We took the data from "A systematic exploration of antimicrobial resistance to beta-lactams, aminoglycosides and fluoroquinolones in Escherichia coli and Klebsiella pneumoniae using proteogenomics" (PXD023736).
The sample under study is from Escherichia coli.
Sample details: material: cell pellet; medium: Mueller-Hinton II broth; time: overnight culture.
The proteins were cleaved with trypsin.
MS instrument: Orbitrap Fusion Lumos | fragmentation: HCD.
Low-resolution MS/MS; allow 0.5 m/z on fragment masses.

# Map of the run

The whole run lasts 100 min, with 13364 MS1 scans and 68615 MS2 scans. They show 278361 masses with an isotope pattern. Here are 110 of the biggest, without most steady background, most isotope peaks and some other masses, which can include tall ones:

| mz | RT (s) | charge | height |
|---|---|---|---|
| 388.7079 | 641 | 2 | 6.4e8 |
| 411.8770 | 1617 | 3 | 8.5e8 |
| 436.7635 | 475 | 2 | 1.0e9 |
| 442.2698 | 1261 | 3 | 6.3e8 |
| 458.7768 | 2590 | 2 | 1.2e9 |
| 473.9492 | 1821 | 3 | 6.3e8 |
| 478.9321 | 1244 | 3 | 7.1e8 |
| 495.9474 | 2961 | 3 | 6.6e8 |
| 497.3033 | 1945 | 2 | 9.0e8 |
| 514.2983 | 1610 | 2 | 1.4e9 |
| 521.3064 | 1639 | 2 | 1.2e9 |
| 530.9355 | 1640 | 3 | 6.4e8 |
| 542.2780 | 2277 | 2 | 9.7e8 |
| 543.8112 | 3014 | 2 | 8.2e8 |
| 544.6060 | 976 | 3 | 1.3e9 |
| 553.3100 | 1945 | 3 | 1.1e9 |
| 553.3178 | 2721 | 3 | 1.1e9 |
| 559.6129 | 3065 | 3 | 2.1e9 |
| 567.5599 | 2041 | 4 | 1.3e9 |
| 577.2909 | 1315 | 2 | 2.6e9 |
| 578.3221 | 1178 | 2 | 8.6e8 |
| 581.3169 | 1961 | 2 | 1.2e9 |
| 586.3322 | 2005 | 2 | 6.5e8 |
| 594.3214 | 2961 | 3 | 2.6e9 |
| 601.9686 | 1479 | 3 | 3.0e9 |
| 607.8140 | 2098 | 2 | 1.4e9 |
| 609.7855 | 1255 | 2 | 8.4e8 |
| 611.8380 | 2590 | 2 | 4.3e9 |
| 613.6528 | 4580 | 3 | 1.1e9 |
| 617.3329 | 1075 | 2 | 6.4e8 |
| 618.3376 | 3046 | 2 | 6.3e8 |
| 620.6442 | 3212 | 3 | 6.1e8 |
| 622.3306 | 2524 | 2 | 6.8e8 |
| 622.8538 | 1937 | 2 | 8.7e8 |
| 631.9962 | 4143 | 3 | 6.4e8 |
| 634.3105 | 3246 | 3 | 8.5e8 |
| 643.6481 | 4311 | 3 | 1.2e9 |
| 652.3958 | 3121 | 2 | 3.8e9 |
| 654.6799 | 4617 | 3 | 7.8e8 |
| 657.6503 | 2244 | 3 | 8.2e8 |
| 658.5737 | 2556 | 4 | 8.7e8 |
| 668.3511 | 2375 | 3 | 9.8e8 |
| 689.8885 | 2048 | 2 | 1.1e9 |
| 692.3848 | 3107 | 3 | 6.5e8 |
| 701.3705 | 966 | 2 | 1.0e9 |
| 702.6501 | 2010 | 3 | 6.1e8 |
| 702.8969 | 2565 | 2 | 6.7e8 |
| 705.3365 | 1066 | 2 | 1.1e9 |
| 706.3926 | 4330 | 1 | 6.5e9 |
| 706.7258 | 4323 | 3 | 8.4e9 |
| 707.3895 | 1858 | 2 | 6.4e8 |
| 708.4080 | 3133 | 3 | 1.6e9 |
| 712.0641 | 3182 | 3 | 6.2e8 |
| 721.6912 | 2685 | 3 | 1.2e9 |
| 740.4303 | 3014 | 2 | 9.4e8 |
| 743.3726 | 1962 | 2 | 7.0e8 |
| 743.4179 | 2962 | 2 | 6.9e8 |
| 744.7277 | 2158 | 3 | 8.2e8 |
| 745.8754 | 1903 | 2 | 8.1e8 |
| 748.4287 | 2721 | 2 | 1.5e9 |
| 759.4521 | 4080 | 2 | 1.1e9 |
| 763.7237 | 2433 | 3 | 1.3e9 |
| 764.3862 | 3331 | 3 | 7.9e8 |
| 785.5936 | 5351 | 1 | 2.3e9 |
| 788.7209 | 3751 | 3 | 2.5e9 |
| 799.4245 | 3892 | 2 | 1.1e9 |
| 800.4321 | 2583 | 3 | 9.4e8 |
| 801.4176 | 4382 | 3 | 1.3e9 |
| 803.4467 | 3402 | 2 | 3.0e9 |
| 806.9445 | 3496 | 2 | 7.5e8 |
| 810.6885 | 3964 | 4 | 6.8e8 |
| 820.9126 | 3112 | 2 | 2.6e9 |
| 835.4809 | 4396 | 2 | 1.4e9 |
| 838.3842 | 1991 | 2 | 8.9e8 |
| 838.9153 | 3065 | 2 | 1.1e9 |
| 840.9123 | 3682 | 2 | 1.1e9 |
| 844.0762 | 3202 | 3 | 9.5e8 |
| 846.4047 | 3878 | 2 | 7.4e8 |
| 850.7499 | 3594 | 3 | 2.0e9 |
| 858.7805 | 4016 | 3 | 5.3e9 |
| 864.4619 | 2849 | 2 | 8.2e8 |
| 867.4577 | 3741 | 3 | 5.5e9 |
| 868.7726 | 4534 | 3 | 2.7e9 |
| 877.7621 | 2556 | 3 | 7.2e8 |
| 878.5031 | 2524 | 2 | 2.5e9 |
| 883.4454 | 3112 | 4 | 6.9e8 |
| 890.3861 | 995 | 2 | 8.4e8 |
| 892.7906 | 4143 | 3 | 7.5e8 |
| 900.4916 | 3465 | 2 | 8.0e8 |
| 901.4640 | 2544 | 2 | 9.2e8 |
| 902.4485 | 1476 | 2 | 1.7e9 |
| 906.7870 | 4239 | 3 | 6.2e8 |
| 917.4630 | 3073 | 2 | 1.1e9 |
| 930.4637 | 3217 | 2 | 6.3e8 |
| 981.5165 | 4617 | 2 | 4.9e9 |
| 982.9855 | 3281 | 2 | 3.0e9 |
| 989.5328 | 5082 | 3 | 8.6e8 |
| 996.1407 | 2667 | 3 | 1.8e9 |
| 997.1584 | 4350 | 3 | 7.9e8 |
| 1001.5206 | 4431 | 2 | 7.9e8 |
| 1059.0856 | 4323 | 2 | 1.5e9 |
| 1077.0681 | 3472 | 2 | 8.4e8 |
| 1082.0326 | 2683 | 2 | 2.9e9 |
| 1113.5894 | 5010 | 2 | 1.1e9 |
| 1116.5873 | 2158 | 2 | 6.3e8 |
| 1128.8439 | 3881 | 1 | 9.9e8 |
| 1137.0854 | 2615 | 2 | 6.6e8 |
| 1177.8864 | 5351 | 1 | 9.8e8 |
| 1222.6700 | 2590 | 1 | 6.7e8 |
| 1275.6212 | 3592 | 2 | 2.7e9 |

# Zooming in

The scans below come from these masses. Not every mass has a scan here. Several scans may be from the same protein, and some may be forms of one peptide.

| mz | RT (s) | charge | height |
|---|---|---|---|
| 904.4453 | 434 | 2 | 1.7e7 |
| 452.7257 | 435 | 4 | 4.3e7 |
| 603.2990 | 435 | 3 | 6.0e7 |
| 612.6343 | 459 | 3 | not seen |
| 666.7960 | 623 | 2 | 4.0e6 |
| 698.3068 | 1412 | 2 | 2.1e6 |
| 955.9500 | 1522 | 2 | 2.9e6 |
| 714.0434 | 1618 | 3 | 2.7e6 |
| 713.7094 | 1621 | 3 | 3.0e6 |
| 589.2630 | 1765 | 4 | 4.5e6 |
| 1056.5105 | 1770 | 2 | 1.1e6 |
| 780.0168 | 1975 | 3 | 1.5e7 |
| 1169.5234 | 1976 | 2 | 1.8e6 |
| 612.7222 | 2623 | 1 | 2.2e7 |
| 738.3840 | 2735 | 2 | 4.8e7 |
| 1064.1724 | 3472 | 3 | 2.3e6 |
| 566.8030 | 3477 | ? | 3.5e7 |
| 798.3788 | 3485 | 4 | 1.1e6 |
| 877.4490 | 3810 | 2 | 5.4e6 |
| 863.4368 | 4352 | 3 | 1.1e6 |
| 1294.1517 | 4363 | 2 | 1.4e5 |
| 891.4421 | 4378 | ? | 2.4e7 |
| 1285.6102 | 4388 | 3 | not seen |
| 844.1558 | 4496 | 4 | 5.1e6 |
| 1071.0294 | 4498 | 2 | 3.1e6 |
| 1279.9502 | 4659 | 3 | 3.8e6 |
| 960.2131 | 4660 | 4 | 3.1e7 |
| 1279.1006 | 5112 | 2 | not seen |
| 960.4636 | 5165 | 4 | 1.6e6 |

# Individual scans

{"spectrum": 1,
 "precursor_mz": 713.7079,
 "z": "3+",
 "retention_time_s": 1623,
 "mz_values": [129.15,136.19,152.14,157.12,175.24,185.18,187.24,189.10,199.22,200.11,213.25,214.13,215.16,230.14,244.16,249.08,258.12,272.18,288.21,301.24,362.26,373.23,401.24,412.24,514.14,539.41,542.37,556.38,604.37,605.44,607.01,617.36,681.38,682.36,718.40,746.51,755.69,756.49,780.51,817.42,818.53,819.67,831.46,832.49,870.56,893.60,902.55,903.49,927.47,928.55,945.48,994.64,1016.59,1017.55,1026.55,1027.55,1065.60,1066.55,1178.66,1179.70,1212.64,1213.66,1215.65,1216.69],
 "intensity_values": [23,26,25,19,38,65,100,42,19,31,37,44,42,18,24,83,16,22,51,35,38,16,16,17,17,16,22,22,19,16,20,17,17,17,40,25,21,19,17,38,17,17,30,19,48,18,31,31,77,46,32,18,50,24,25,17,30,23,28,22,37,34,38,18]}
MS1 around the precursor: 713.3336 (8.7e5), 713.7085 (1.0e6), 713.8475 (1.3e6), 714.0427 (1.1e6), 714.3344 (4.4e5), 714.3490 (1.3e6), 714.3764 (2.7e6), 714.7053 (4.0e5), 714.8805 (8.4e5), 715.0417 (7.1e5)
Candidate: MGVITQYQSHTLVQHIQR [0.99]
Ions assigned:
immonium Y: 136.19
y2^2+: 152.14
y1-H2O: 157.12
y1: 175.24
b2: 189.10
b3: 288.21
a4: 373.23
b4: 401.24
y5: 681.38
y12-H2O^2+: 746.51
y12^2+: 755.69
y6: 780.51
y13^2+: 819.67
y7: 893.60
b8-H2O: 903.49
y8: 994.64

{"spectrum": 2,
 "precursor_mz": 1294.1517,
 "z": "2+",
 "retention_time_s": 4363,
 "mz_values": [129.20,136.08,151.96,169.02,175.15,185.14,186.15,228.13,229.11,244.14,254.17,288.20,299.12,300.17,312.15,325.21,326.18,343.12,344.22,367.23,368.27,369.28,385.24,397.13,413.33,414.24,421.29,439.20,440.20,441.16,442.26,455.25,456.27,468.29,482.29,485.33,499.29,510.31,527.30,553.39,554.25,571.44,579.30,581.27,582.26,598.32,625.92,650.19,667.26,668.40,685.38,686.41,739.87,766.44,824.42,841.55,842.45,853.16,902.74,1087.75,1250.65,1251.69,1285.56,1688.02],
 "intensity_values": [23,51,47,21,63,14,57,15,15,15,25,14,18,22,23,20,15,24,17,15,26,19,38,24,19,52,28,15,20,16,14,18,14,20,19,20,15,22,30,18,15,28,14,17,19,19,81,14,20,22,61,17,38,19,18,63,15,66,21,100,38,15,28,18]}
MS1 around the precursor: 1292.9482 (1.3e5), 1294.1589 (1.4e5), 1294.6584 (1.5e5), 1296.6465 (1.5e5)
Candidate: ANLDLASVVPELDMYDRNWPIR [0.99]
Ions assigned:
immonium Y: 136.08
b2-NH3: 169.02
y1: 175.15
b2: 186.15
y2: 288.20
b3: 299.12
y3-H2O: 367.23
y3-NH3: 368.27
y3: 385.24
b4-NH3: 397.13
b4: 414.24
a5: 499.29
b5-NH3: 510.31
b5: 527.30
y4-H2O: 553.39
y4: 571.44
b6-NH3: 581.27
b6: 598.32
b7-NH3 or y5-NH3: 668.40
y5 or b7: 685.38
y11^2+: 739.87
b8-H2O: 766.44
y6-NH3: 824.42
y6: 841.55
y6 13C: 842.45
y13^2+: 853.16
y14^2+: 902.74
y18^2+: 1087.75
y9: 1250.65
y9 13C: 1251.69

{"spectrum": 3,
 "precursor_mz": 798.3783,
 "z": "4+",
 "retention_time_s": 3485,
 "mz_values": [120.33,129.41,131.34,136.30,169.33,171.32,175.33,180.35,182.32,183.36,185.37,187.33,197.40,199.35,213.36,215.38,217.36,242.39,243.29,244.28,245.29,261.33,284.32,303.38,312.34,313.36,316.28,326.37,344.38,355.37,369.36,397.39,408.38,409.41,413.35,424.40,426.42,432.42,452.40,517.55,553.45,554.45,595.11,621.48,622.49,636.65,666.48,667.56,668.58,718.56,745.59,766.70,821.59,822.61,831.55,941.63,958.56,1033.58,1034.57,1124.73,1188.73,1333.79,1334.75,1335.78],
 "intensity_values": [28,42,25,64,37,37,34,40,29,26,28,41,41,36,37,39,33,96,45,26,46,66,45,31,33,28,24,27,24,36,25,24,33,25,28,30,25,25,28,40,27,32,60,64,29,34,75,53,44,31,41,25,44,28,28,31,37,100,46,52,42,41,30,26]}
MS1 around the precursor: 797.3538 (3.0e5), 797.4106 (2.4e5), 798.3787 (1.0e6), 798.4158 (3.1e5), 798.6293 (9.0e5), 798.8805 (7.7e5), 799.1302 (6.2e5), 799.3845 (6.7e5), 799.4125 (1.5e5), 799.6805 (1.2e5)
Candidate: ITEAGLAYAHPFPLSC(+57.02)VQSDPDAEPYWR [0.90]
Ions assigned:
immonium F: 120.33
immonium Y: 136.30
y1: 175.33
a2: 187.33
b2: 215.38
a3: 316.28
b3-H2O: 326.37
b3: 344.38
b4-H2O: 397.39
y8^2+: 517.55
y4: 621.48
y4 13C: 622.49
b12^2+: 636.65
y6: 821.59
y6 13C: 822.61
y8: 1033.58
y8 13C: 1034.57
b11: 1124.73

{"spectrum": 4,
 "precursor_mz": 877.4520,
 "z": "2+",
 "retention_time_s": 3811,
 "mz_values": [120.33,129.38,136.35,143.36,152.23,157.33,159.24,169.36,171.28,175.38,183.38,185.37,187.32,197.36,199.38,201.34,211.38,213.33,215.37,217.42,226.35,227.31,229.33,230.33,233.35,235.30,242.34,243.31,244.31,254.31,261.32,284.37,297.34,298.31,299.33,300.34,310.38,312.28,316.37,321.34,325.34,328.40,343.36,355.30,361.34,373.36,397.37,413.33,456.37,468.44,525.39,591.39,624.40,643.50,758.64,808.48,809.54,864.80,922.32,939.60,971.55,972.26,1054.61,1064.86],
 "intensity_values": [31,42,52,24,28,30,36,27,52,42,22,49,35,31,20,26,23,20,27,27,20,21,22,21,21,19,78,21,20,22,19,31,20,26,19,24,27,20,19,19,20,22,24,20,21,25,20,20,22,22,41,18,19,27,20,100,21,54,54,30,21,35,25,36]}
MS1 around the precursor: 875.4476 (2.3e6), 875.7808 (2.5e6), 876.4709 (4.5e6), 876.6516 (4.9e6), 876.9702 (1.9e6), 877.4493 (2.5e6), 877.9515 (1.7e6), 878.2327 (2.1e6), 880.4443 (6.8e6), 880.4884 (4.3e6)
Candidate: GIAMLTIDMPSVGFSSK [0.90]
Ions assigned:
immonium F: 120.33
a2: 143.36
b2: 171.28
b3: 242.34
y3: 321.34
b4-H2O: 355.30
b4: 373.36
y4 or b5-H2O: 468.44
y5: 525.39
y6: 624.40
y8: 808.48
y8 13C: 809.54
y9: 939.60
y10: 1054.61

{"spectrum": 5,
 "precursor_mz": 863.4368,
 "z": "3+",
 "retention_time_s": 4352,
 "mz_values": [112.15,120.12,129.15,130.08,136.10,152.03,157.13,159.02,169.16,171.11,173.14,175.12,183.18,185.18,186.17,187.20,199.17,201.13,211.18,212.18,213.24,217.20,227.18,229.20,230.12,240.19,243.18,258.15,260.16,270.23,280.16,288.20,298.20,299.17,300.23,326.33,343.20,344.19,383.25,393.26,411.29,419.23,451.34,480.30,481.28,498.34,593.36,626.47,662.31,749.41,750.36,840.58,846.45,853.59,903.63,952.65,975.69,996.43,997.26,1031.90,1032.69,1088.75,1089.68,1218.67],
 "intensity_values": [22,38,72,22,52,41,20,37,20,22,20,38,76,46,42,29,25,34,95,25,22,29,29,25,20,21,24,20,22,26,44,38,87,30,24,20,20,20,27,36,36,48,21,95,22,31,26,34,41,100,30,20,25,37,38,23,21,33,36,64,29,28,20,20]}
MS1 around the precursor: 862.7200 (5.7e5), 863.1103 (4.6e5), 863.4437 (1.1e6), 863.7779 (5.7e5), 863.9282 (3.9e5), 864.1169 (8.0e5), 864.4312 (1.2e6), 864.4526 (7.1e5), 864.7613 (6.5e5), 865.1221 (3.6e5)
Candidate: no confident match

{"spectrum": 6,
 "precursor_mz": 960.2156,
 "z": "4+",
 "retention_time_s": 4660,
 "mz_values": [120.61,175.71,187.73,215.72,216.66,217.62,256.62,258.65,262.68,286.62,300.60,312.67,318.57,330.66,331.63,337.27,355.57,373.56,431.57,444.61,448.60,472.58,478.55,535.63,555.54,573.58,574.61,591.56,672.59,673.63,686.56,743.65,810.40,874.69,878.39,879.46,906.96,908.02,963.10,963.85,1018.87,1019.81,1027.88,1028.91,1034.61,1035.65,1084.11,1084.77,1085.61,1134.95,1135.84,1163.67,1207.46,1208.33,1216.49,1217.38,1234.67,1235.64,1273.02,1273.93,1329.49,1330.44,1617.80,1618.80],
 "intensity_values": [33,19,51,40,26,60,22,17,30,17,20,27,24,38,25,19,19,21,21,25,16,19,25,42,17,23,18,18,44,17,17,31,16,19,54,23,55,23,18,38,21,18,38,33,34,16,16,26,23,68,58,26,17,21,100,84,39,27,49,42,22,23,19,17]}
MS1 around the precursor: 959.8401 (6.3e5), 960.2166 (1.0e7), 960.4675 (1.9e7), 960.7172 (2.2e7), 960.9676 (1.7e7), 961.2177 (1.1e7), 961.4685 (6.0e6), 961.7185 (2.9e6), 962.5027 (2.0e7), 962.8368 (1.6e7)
Candidate: ITDTSSVFNTDLLYTIELGHGLNVAEC(+57.02)MAHSAMAR [0.99]
Ions assigned:
b4: 431.57
y4: 448.60
y5: 535.63
b11^2+: 591.56
y6: 672.59
y6 13C: 673.63
b7-H2O: 686.56
y7: 743.65
y8: 874.69
y16^2+: 878.39
y18^2+: 963.10
y19-H2O^2+: 1018.87
y19^2+: 1027.88
y9: 1034.61
y9 13C: 1035.65
y20^2+: 1084.11
y21^2+: 1134.95
y10: 1163.67
y22-H2O^2+: 1207.46
y22^2+: 1216.49
y11: 1234.67
y11 13C: 1235.64
y23^2+: 1273.02
y24^2+ or b25-H2O^2+: 1329.49

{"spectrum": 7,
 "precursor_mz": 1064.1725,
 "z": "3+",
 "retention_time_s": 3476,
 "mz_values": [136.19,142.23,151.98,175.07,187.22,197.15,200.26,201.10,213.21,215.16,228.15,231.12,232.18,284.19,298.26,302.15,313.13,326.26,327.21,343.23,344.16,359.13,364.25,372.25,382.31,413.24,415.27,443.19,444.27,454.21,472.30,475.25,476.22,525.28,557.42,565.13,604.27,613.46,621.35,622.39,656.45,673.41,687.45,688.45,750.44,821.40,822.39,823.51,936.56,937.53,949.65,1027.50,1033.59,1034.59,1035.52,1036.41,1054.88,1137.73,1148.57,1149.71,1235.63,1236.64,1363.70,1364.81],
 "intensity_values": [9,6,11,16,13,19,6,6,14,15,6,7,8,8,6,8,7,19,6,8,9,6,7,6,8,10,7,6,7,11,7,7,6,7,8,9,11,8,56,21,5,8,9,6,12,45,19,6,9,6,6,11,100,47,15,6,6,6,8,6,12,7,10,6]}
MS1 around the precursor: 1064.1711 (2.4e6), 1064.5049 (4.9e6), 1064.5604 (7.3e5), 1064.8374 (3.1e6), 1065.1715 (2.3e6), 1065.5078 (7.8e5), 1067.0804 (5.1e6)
The same neutral mass as scan 3, at another charge and at about the same time. Shared peaks include that scan's b2, y1, y4, y6 and y8.
Candidate: ITEAGLAYAHPFPLSC(+57.02)VQSDPDAEPYWR [0.99]
Ions assigned:
immonium Y: 136.19
y1: 175.07
a2: 187.22
b2-H2O: 197.15
b2: 215.16
b3-H2O: 326.26
y2-H2O: 343.23
b3 or y2-NH3: 344.16
b4: 415.27
a5: 444.27
b5-H2O: 454.21
b5: 472.30
y4-NH3: 604.27
y4: 621.35
y4 13C: 622.39
b7: 656.45
y5: 750.44
y6: 821.40
y6 13C: 822.39
y7: 936.56
y7 13C: 937.53
b10: 1027.50
y8: 1033.59
y8 13C: 1034.59
y9: 1148.57
y9 13C: 1149.71
y10: 1235.63
y10 13C: 1236.64
y11: 1363.70
y11 13C: 1364.81

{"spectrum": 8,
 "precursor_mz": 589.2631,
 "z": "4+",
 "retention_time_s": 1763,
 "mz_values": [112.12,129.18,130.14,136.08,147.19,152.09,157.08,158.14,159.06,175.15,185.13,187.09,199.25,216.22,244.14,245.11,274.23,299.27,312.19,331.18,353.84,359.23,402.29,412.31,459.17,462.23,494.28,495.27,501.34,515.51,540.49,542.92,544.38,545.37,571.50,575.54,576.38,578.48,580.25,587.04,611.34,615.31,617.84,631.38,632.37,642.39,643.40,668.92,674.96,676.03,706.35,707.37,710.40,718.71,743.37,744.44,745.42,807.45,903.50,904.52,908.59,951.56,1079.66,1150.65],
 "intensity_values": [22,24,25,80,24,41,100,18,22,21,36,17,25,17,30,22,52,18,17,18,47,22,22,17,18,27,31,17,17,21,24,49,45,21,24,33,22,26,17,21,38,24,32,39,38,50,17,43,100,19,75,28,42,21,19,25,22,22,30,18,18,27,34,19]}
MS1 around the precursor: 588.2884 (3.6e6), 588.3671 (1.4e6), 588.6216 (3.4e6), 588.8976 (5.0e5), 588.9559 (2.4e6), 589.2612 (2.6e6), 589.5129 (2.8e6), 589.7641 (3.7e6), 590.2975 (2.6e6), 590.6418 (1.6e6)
Candidate: YTHFDAGTHGFNAQTPM(+15.99)WEK [0.99]
Ions assigned:
y1-H2O: 129.18
y1-NH3: 130.14
immonium Y: 136.08
y1: 147.19
immonium W: 159.06
y5^2+: 353.84
b3: 402.29
b11^3+: 412.31
y3: 462.23
b10^2+: 544.38
b11^2+: 617.84
b12^2+: 674.96
y5: 706.35
y5 13C: 707.37
b13^2+: 710.40
y6: 807.45
y16^2+: 903.50

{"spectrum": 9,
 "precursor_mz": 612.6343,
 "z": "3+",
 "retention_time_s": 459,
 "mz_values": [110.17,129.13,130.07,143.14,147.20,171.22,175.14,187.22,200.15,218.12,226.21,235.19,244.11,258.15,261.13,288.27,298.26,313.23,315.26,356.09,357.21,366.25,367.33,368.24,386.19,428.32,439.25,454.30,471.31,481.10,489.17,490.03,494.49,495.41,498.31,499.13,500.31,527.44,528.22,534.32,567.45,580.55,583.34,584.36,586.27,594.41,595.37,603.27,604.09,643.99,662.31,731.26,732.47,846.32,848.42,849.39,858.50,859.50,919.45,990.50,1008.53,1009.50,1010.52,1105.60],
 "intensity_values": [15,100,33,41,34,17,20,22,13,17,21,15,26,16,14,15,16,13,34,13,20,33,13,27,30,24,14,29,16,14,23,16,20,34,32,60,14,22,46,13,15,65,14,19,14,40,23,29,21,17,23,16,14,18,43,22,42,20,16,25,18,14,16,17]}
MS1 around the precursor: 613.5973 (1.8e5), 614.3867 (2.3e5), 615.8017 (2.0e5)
Candidate: RVYGGEADAADKAEAANK [0.99]
Ions assigned:
a1 or y1-H2O: 129.13
y1: 147.20
y2-NH3: 244.11
y2: 261.13
y7^2+: 366.25
y6-NH3: 586.27
y6: 603.27
b13-H2O^2+ or y13-NH3^2+: 643.99
b6: 662.31
y8: 846.32
b8: 848.42
b8 13C: 849.39
b9: 919.45
b10: 990.50
b11: 1105.60

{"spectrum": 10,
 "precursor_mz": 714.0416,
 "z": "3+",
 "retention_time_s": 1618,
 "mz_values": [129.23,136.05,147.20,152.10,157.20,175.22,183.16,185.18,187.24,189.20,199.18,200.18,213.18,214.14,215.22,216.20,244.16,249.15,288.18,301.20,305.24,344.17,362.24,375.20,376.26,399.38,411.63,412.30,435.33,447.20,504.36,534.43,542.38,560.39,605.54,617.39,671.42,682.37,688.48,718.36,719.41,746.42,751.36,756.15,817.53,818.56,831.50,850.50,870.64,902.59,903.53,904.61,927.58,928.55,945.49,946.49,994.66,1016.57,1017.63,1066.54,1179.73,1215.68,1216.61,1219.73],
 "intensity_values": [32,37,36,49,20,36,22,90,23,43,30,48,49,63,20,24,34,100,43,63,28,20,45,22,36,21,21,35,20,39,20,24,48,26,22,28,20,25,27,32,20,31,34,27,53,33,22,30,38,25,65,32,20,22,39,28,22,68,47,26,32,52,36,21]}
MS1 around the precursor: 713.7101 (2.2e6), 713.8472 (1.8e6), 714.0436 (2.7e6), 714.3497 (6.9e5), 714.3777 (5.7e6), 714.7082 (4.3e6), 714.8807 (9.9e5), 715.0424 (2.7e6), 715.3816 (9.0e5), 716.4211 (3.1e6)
Candidate: MGVITQYQSHTLVQHIQ(+0.98)R [0.15] or MGVITQYQSHTLVQ(+0.98)HIQR [0.10] or anything else [0.75]
Ions assigned for the first candidate:
immonium Y: 136.05
y1-H2O: 157.20
y1: 175.22
b2: 189.20
b3: 288.18
y3-H2O: 399.38
b12-H2O^2+: 671.42
y5: 682.37
y12^2+: 756.15
y14^2+: 870.64
b8-H2O: 903.53
b8-H2O 13C: 904.61
y10: 1219.73

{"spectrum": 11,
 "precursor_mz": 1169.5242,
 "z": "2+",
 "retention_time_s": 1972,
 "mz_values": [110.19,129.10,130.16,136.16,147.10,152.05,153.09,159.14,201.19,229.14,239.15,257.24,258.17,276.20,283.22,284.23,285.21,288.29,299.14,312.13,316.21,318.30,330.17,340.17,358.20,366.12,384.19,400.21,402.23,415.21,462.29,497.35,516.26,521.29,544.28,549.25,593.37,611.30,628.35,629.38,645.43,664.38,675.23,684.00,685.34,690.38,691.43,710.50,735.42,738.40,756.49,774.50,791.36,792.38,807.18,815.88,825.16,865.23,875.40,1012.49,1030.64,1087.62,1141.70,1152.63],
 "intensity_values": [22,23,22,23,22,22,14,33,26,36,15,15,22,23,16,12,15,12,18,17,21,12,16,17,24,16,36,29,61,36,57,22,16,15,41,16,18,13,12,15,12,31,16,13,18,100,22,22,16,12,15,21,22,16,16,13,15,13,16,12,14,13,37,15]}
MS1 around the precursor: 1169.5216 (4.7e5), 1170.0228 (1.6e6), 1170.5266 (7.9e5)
Against scan 8, the neutral mass is about 15.99 Da lighter. Recurring here: that scan's b3, b10^2+, y1 and y3. Shifted by that mass: that scan's y5 to 690.38, y6 to 791.36.
Candidate: YTHFDAGTHGFNAQTPMWEK [0.99]
Ions assigned:
immonium H: 110.19
y1-H2O: 129.10
y1: 147.10
immonium W: 159.14
y2-H2O: 258.17
y2: 276.20
b3-H2O: 384.19
b3: 402.23
y3: 462.29
a4: 521.29
b10^2+: 544.28
b4: 549.25
y4: 593.37
b5: 664.38
y5: 690.38
y5 13C: 691.43
b6: 735.42
y6: 791.36
b7: 792.38
b8-H2O: 875.40
b9-H2O: 1012.49

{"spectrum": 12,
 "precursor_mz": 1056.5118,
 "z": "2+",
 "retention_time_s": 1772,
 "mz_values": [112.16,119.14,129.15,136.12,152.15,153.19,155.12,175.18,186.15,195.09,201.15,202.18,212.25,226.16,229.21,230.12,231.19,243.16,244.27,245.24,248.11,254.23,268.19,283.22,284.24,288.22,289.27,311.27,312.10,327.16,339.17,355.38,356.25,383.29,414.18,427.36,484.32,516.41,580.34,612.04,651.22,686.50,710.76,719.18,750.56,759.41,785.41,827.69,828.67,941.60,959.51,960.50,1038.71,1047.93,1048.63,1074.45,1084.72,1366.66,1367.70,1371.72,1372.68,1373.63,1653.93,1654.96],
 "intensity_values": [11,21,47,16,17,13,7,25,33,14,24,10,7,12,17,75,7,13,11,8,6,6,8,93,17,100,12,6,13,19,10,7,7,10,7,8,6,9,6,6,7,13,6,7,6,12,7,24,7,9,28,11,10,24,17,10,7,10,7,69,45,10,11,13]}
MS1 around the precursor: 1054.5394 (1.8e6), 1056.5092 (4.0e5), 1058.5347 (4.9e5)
Candidate: TQPMPGKPAEDAENELDIR via the M+1 peak [0.99]
Ions assigned:
y1: 175.18
b2-H2O: 212.25
b2: 230.12
y2: 288.22
b3: 327.16
y4: 516.41
y12^2+: 686.50
y13^2+: 750.56
y6: 759.41
y15^2+: 827.69
y17^2+: 941.60
y8: 959.51
y8 13C: 960.50
y9: 1074.45
y12: 1371.72
y12 13C: 1372.68
y15: 1653.93
y15 13C: 1654.96

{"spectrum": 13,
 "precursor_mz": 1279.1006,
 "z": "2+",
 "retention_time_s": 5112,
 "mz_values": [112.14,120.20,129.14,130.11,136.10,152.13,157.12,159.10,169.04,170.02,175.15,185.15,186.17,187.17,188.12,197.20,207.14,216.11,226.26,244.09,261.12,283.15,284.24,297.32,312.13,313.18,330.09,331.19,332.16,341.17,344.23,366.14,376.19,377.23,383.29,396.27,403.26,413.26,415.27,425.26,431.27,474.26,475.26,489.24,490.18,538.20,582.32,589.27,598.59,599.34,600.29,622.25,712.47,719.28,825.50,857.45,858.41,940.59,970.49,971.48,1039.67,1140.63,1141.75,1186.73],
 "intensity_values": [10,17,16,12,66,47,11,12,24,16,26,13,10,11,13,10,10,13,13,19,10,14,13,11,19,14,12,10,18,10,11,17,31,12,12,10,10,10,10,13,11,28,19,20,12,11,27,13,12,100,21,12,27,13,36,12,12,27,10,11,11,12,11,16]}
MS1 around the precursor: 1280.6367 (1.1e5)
Candidate: GWSFFNEEMNEFVDLLPAQQR [0.98]
Ions assigned:
immonium F: 120.20
y1-H2O: 157.12
immonium W: 159.10
y1: 175.15
a2: 216.11
b2: 244.09
b3: 331.19
y3-H2O: 413.26
y3: 431.27
y5-NH3: 582.32
y5: 599.34
y5 13C: 600.29
y6: 712.47
y7: 825.50
y8: 940.59
y9: 1039.67
y10: 1186.73

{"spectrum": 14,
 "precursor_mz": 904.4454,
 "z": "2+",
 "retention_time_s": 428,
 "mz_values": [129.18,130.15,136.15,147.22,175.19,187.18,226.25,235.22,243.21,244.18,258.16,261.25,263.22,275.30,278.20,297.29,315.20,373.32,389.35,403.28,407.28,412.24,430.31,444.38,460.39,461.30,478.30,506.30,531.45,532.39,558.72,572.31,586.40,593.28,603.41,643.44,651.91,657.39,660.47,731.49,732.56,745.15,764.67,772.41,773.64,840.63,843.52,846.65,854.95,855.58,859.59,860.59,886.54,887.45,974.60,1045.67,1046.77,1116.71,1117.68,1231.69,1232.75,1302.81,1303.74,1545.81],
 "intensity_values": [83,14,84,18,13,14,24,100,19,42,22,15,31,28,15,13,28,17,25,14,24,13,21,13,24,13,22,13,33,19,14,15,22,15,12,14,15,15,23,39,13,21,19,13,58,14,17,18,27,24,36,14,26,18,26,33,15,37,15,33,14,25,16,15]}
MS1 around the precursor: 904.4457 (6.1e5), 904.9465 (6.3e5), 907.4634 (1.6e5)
Candidate: VYGGEADAADKAEAANKK [0.99]
Ions assigned:
y1-H2O: 129.18
immonium Y: 136.15
y1: 147.22
a2: 235.22
b2: 263.22
y2: 275.30
y3: 389.35
y4: 460.39
a5: 478.30
b5: 506.30
y5: 531.45
y6-NH3: 643.44
y13^2+: 651.91
y6: 660.47
y7: 731.49
y7 13C: 732.56
y15^2+: 745.15
y16^2+: 773.64
y17^2+: 854.95
y8: 859.59
y8 13C: 860.59
y9: 974.60
y10: 1045.67
y10 13C: 1046.77
y11: 1116.71
y11 13C: 1117.68
y12: 1231.69
y12 13C: 1232.75
y13: 1302.81
y13 13C: 1303.74
y16: 1545.81

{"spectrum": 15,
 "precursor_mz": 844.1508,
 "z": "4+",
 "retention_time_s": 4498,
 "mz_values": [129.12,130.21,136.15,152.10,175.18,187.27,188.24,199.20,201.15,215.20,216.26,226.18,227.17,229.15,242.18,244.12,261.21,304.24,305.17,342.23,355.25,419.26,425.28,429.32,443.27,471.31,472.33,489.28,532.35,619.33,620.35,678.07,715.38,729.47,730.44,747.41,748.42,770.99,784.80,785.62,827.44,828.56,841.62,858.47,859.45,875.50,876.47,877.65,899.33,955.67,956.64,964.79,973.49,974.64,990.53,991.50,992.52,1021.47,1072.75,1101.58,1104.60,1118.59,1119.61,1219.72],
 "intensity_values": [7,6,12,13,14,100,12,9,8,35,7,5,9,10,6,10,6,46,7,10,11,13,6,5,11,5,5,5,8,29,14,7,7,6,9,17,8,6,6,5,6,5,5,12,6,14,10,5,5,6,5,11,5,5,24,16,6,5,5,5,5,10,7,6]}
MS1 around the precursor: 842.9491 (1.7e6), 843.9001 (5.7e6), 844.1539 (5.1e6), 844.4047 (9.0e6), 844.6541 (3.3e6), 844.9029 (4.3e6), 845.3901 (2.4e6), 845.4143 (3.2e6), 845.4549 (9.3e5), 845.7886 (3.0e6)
Candidate: TIIDIMEMYHALHVSWSN(+0.98)LQDQQSIDER [0.55] or TIIDIMEMYHALHVSWSNLQDQ(+0.98)QSIDER [0.15] or TIIDIMEMYHALHVSWSNLQ(+0.98)DQQSIDER [0.10] or TIIDIMEMYHALHVSWSNLQDQQSIDER via the M+1 peak [0.10] or anything else [0.10]
Ions assigned for the first candidate:
immonium Y: 136.15
y1: 175.18
a2: 187.27
b2: 215.20
y2: 304.24
y3: 419.26
b4-H2O: 425.28
b4: 443.27
y4: 532.35
y5: 619.33
y5 13C: 620.35
y6-H2O: 729.47
y6-NH3: 730.44
y6: 747.41
y6 13C: 748.42
y7-NH3: 858.47
y7-NH3 13C: 859.45
y7: 875.50
y7 13C: 876.47
y8-NH3: 973.49
y8: 990.53
y8 13C: 991.50
y9-NH3: 1101.58
y9: 1118.59

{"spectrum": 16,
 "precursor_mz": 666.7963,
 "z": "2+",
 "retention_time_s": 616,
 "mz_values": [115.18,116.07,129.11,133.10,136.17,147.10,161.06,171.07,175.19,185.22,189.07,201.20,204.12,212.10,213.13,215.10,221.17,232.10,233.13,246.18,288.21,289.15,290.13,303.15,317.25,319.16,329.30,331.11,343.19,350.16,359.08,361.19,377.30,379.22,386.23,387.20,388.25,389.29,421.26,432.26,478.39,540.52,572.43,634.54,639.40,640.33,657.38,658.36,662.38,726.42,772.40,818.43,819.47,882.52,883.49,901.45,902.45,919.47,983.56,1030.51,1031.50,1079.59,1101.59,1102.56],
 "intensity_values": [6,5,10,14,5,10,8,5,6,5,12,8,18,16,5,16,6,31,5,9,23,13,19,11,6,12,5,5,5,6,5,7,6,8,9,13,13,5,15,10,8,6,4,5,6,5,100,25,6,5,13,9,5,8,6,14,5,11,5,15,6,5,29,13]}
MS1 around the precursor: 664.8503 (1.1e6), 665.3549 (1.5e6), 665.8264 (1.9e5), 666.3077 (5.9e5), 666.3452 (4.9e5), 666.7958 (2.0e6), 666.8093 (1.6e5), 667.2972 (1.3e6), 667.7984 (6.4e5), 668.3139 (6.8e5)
Candidate: AC(+57.02)AEEDPQLSGR [0.99]
Ions assigned:
y1: 175.19
a2: 204.12
y2-NH3 or b2-NH3: 215.10
b2 or y2: 232.10
b3: 303.15
y3: 319.16
y6^2+: 329.30
y4 or b4: 432.26
y6-H2O: 639.40
y6: 657.38
y6 13C: 658.36
y7: 772.40
y8: 901.45
y8 13C: 902.45
y9: 1030.51
y9 13C: 1031.50
y10: 1101.59
y10 13C: 1102.56

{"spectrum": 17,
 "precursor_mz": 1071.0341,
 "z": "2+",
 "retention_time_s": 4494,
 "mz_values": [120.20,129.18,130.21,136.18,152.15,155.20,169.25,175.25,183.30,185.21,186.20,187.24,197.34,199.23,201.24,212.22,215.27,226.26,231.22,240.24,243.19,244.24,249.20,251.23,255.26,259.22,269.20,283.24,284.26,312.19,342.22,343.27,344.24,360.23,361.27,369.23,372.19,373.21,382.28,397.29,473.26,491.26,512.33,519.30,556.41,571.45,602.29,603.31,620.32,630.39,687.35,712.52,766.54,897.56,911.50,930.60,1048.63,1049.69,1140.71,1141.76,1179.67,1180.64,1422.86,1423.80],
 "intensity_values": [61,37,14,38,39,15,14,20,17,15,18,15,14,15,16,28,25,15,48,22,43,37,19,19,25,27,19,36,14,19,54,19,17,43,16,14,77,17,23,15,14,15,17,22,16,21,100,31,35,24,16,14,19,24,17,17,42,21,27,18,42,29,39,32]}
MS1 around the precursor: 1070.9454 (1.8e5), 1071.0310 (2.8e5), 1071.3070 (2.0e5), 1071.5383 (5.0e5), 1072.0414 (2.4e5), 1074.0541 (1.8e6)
Candidate: (-17.03)-QMEFTVPGGAPITGFLHMPK [0.90]
Ions assigned:
immonium F: 120.20
y1-H2O: 129.18
a2: 215.27
y2-H2O: 226.26
b2: 243.19
y2: 244.24
b3: 372.19
b3 13C: 373.21
a4: 491.26
y4: 512.33
b4: 519.30
b5-H2O: 602.29
b5-H2O 13C: 603.31
b5: 620.32
y8: 930.60
y10: 1140.71
y10 13C: 1141.76
y14: 1422.86
y14 13C: 1423.80

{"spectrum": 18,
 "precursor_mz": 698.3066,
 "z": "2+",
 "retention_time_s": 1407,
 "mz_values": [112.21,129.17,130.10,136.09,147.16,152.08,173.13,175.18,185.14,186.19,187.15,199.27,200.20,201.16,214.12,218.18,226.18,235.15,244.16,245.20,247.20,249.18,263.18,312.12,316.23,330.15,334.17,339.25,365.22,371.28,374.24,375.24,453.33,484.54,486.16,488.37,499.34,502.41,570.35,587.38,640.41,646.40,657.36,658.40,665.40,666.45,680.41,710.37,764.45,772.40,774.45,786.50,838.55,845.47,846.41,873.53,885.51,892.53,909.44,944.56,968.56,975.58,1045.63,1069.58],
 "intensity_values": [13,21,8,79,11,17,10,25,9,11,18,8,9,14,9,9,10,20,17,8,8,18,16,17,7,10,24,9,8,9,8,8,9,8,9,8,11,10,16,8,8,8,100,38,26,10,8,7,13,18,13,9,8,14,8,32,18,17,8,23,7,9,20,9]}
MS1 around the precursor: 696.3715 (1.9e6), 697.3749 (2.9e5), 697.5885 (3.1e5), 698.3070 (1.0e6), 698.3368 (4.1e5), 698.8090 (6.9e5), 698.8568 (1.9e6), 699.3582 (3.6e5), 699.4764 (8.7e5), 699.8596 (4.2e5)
Candidate: MMTM(+15.99)LDPANAER [0.95]
Ions assigned:
y1: 175.18
a2: 235.15
b2: 263.18
y3: 375.24
y6-NH3: 640.41
y6: 657.36
y6 13C: 658.40
y7: 772.40
y8: 885.51

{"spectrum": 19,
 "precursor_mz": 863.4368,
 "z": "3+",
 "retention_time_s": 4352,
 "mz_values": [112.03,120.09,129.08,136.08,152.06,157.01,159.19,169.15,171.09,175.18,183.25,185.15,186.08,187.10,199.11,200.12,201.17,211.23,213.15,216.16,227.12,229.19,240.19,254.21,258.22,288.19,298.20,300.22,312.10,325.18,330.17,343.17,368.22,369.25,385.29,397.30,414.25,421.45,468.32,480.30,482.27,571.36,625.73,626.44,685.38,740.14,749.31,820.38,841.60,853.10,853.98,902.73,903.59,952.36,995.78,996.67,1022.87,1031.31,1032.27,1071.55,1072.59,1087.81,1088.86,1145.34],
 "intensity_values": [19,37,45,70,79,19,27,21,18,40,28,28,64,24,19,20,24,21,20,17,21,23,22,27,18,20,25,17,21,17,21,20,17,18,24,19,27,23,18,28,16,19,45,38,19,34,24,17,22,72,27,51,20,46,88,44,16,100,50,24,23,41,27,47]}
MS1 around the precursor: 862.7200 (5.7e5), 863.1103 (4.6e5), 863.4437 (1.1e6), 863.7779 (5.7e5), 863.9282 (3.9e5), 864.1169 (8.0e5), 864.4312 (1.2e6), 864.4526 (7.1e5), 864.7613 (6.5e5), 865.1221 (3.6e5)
Candidate: ANLDLASVVPELDMYDRNWPIR via the M+1 peak [0.65] or ANLDLASVVPELDMYDRN(+0.98)WPIR [0.20] or anything else [0.15]
Ions assigned for the first candidate:
immonium Y: 136.08
immonium W: 159.19
b2-NH3: 169.15
y1: 175.18
b2: 186.08
y2: 288.19
y5^2+ or b7^2+: 343.17
y3-NH3: 368.22
y3: 385.29
b4-NH3: 397.30
b4: 414.25
y6^2+: 421.45
y4: 571.36
y5 or b7: 685.38
y11^2+: 740.14
y6: 841.60
y13^2+: 853.10
y14^2+: 902.73
y15^2+ or b17^2+: 952.36
y16^2+: 995.78
y17^2+: 1031.31
y18^2+: 1087.81
y19^2+: 1145.34

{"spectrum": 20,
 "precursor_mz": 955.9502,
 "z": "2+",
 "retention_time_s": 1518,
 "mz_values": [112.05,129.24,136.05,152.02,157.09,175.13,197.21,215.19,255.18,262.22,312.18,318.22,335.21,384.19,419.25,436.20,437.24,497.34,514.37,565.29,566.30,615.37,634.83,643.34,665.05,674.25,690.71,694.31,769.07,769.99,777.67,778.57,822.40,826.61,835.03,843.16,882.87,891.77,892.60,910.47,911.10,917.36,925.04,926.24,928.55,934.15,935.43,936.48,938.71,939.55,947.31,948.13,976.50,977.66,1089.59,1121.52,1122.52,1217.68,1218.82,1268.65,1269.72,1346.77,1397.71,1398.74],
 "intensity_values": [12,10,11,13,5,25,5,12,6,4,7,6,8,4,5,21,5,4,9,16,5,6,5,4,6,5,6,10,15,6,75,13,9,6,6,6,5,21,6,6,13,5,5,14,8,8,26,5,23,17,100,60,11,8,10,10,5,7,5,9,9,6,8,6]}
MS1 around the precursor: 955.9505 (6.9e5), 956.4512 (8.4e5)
Candidate: ELDREFGELKEETC(+57.02)R [0.99]
Ions assigned:
y1-H2O: 157.09
y1: 175.13
a2: 215.19
y2-NH3: 318.22
y2: 335.21
y3-NH3: 419.25
y3: 436.20
y3 13C: 437.24
b4-NH3: 497.34
b4: 514.37
y4: 565.29
y4 13C: 566.30
a5: 615.37
y10^2+: 634.83
b5: 643.34
y5: 694.31
y12^2+: 777.67
y6: 822.40
y13^2+: 835.03
y14^2+: 891.77
y7: 935.43
y7 13C: 936.48
p-H2O^2+: 947.31
b8: 976.50
b8 13C: 977.66
b9: 1089.59
y9: 1121.52
y9 13C: 1122.52
b10: 1217.68
b10 13C: 1218.82
y10: 1268.65
b11: 1346.77
y11: 1397.71
y11 13C: 1398.74

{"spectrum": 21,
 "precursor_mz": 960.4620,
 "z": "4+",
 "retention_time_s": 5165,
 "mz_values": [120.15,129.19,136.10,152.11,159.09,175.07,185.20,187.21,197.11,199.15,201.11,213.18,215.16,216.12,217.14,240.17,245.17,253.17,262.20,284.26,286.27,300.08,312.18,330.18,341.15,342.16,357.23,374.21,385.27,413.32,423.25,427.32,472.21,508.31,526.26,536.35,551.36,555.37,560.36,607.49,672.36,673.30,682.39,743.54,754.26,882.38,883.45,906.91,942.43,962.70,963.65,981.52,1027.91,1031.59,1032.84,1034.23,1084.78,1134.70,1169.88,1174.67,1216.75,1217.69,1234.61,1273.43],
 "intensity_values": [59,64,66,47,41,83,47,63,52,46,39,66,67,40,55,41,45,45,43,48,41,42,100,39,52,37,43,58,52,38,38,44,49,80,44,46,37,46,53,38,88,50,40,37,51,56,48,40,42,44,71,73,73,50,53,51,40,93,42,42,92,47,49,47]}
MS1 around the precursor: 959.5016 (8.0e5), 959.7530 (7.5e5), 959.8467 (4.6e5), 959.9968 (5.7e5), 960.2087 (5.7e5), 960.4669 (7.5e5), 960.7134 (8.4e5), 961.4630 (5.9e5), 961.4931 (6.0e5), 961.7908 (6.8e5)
Against scan 6, this peptide measures about 0.99 Da heavier. The peaks in common include scan 6's y6, y7, y9, y11, y19^2+, y22^2+ and y23^2+.
Candidate: ITDTSSVFNTDLLYTIELGHGLN(+0.98)VAEC(+57.02)MAHSAMAR [0.65] or ITDTSSVFNTDLLYTIELGHGLNVAEC(+57.02)MAHSAMAR via the M+1 peak [0.10] or anything else [0.25]
Ions assigned for the first candidate:
immonium F: 120.15
immonium Y: 136.10
y1: 175.07
a2: 187.21
b2: 215.16
b3: 330.18
y6: 672.36
y6 13C: 673.30
y7: 743.54
y17^2+: 906.91
y18^2+: 963.65
y19^2+: 1027.91
y9: 1034.23
y20^2+: 1084.78
y22^2+: 1216.75
y11: 1234.61
y23^2+: 1273.43

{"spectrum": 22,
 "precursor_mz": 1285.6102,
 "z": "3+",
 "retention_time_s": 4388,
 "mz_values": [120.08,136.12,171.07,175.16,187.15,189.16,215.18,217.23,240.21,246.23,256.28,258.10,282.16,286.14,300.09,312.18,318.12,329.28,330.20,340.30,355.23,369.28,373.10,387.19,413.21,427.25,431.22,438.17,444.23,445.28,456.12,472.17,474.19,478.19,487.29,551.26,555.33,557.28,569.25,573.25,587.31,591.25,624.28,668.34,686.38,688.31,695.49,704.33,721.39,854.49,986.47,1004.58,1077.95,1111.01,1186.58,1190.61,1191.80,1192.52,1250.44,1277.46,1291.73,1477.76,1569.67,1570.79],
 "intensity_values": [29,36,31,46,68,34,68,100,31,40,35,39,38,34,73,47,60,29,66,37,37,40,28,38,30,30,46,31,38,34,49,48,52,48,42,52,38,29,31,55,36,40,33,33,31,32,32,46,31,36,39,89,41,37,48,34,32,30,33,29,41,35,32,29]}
Candidate: ITDTSSVFNTDLLYTIELGHGLNVAEC(+57.02)MAHSAM(+15.99)AR via the M+1 peak [0.60] or ITDTSSVFNTDLLYTIELGHGLN(+0.98)VAEC(+57.02)MAHSAM(+15.99)AR [0.15] or anything else [0.25]
Ions assigned for the first candidate:
immonium F: 120.08
immonium Y: 136.12
y1: 175.16
a2: 187.15
b2: 215.18
y2: 246.23
b3-H2O: 312.18
b3: 330.20
b4-H2O: 413.21
b4: 431.22
y5: 551.26
b6-H2O: 587.31
b7-H2O: 686.38
y6: 688.31
b7: 704.33
b20^2+: 1111.01
y11: 1250.44

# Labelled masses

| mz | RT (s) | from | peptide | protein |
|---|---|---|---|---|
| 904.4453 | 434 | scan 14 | VYGGEADAADKAEAANKK | frdA |
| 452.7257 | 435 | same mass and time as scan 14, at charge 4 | VYGGEADAADKAEAANKK | frdA |
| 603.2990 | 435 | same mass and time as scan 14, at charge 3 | VYGGEADAADKAEAANKK | frdA |
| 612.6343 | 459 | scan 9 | RVYGGEADAADKAEAANK | frdA |
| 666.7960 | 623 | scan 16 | AC(+57.02)AEEDPQLSGR | frsA |
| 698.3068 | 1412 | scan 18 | MMTM(+15.99)LDPANAER | yfbU |
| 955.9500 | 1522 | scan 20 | ELDREFGELKEETC(+57.02)R | yfbU |
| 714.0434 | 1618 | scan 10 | MGVITQYQSHTLVQHIQ(+0.98)R (only a guess) | glgC, if the peptide is right |
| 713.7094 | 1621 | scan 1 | MGVITQYQSHTLVQHIQR | glgC |
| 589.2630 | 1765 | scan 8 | YTHFDAGTHGFNAQTPM(+15.99)WEK | yfbU |
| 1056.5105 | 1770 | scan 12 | TQPMPGKPAEDAENELDIR via the M+1 peak | wzzE |
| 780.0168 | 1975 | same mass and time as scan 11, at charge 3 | YTHFDAGTHGFNAQTPMWEK | yfbU |
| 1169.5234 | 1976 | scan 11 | YTHFDAGTHGFNAQTPMWEK | yfbU |
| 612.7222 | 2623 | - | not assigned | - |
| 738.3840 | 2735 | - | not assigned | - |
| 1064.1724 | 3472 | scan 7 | ITEAGLAYAHPFPLSC(+57.02)VQSDPDAEPYWR | glgC |
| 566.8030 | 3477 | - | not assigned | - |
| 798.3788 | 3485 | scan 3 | ITEAGLAYAHPFPLSC(+57.02)VQSDPDAEPYWR | glgC |
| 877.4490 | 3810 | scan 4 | GIAMLTIDMPSVGFSSK | frsA |
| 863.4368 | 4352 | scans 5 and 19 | ANLDLASVVPELDMYDRNWPIR via the M+1 peak (modification uncertain) | glgC |
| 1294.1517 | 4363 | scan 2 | ANLDLASVVPELDMYDRNWPIR | glgC |
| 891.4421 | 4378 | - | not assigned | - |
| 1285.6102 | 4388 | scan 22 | ITDTSSVFNTDLLYTIELGHGLNVAEC(+57.02)MAHSAM(+15.99)AR via the M+1 peak (uncertain) | frdA, if the peptide is right |
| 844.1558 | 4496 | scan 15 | TIIDIMEMYHALHVSWSN(+0.98)LQDQQSIDER (modification uncertain) | yfbU |
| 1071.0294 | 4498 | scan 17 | (-17.03)-QMEFTVPGGAPITGFLHMPK | frsA |
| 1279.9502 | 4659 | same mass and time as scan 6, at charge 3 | ITDTSSVFNTDLLYTIELGHGLNVAEC(+57.02)MAHSAMAR | frdA |
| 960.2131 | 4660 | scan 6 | ITDTSSVFNTDLLYTIELGHGLNVAEC(+57.02)MAHSAMAR | frdA |
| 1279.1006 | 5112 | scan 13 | GWSFFNEEMNEFVDLLPAQQR | glgC |
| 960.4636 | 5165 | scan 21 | ITDTSSVFNTDLLYTIELGHGLN(+0.98)VAEC(+57.02)MAHSAMAR (uncertain) | frdA, if the peptide is right |

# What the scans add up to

- Scans 1, 2, 3, 7, 13 and 19: 4 peptides of Glucose-1-phosphate adenylyltransferase (glgC, P0A6V3). These scans cover residues 69-107, 248-275 and 286-307 of its 431 residues. Scan 10 may belong here too.
- Scans 4, 16 and 17: 3 peptides of Esterase FrsA (frsA, Q8X7N7). These scans cover residues 112-123, 170-189 and 222-238 of its 414 residues.
- Scans 6, 9 and 14: 3 peptides of Fumarate reductase flavoprotein subunit (frdA, P00363). These scans cover residues 492-526 and 579-597 of its 602 residues. Scans 21 and 22 may belong here too.
- Scans 8, 11, 15, 18 and 20: 4 peptides of UPF0304 protein YfbU (yfbU, Q8XCV1). These scans cover residues 17-28, 46-88 and 117-136 of its 164 residues.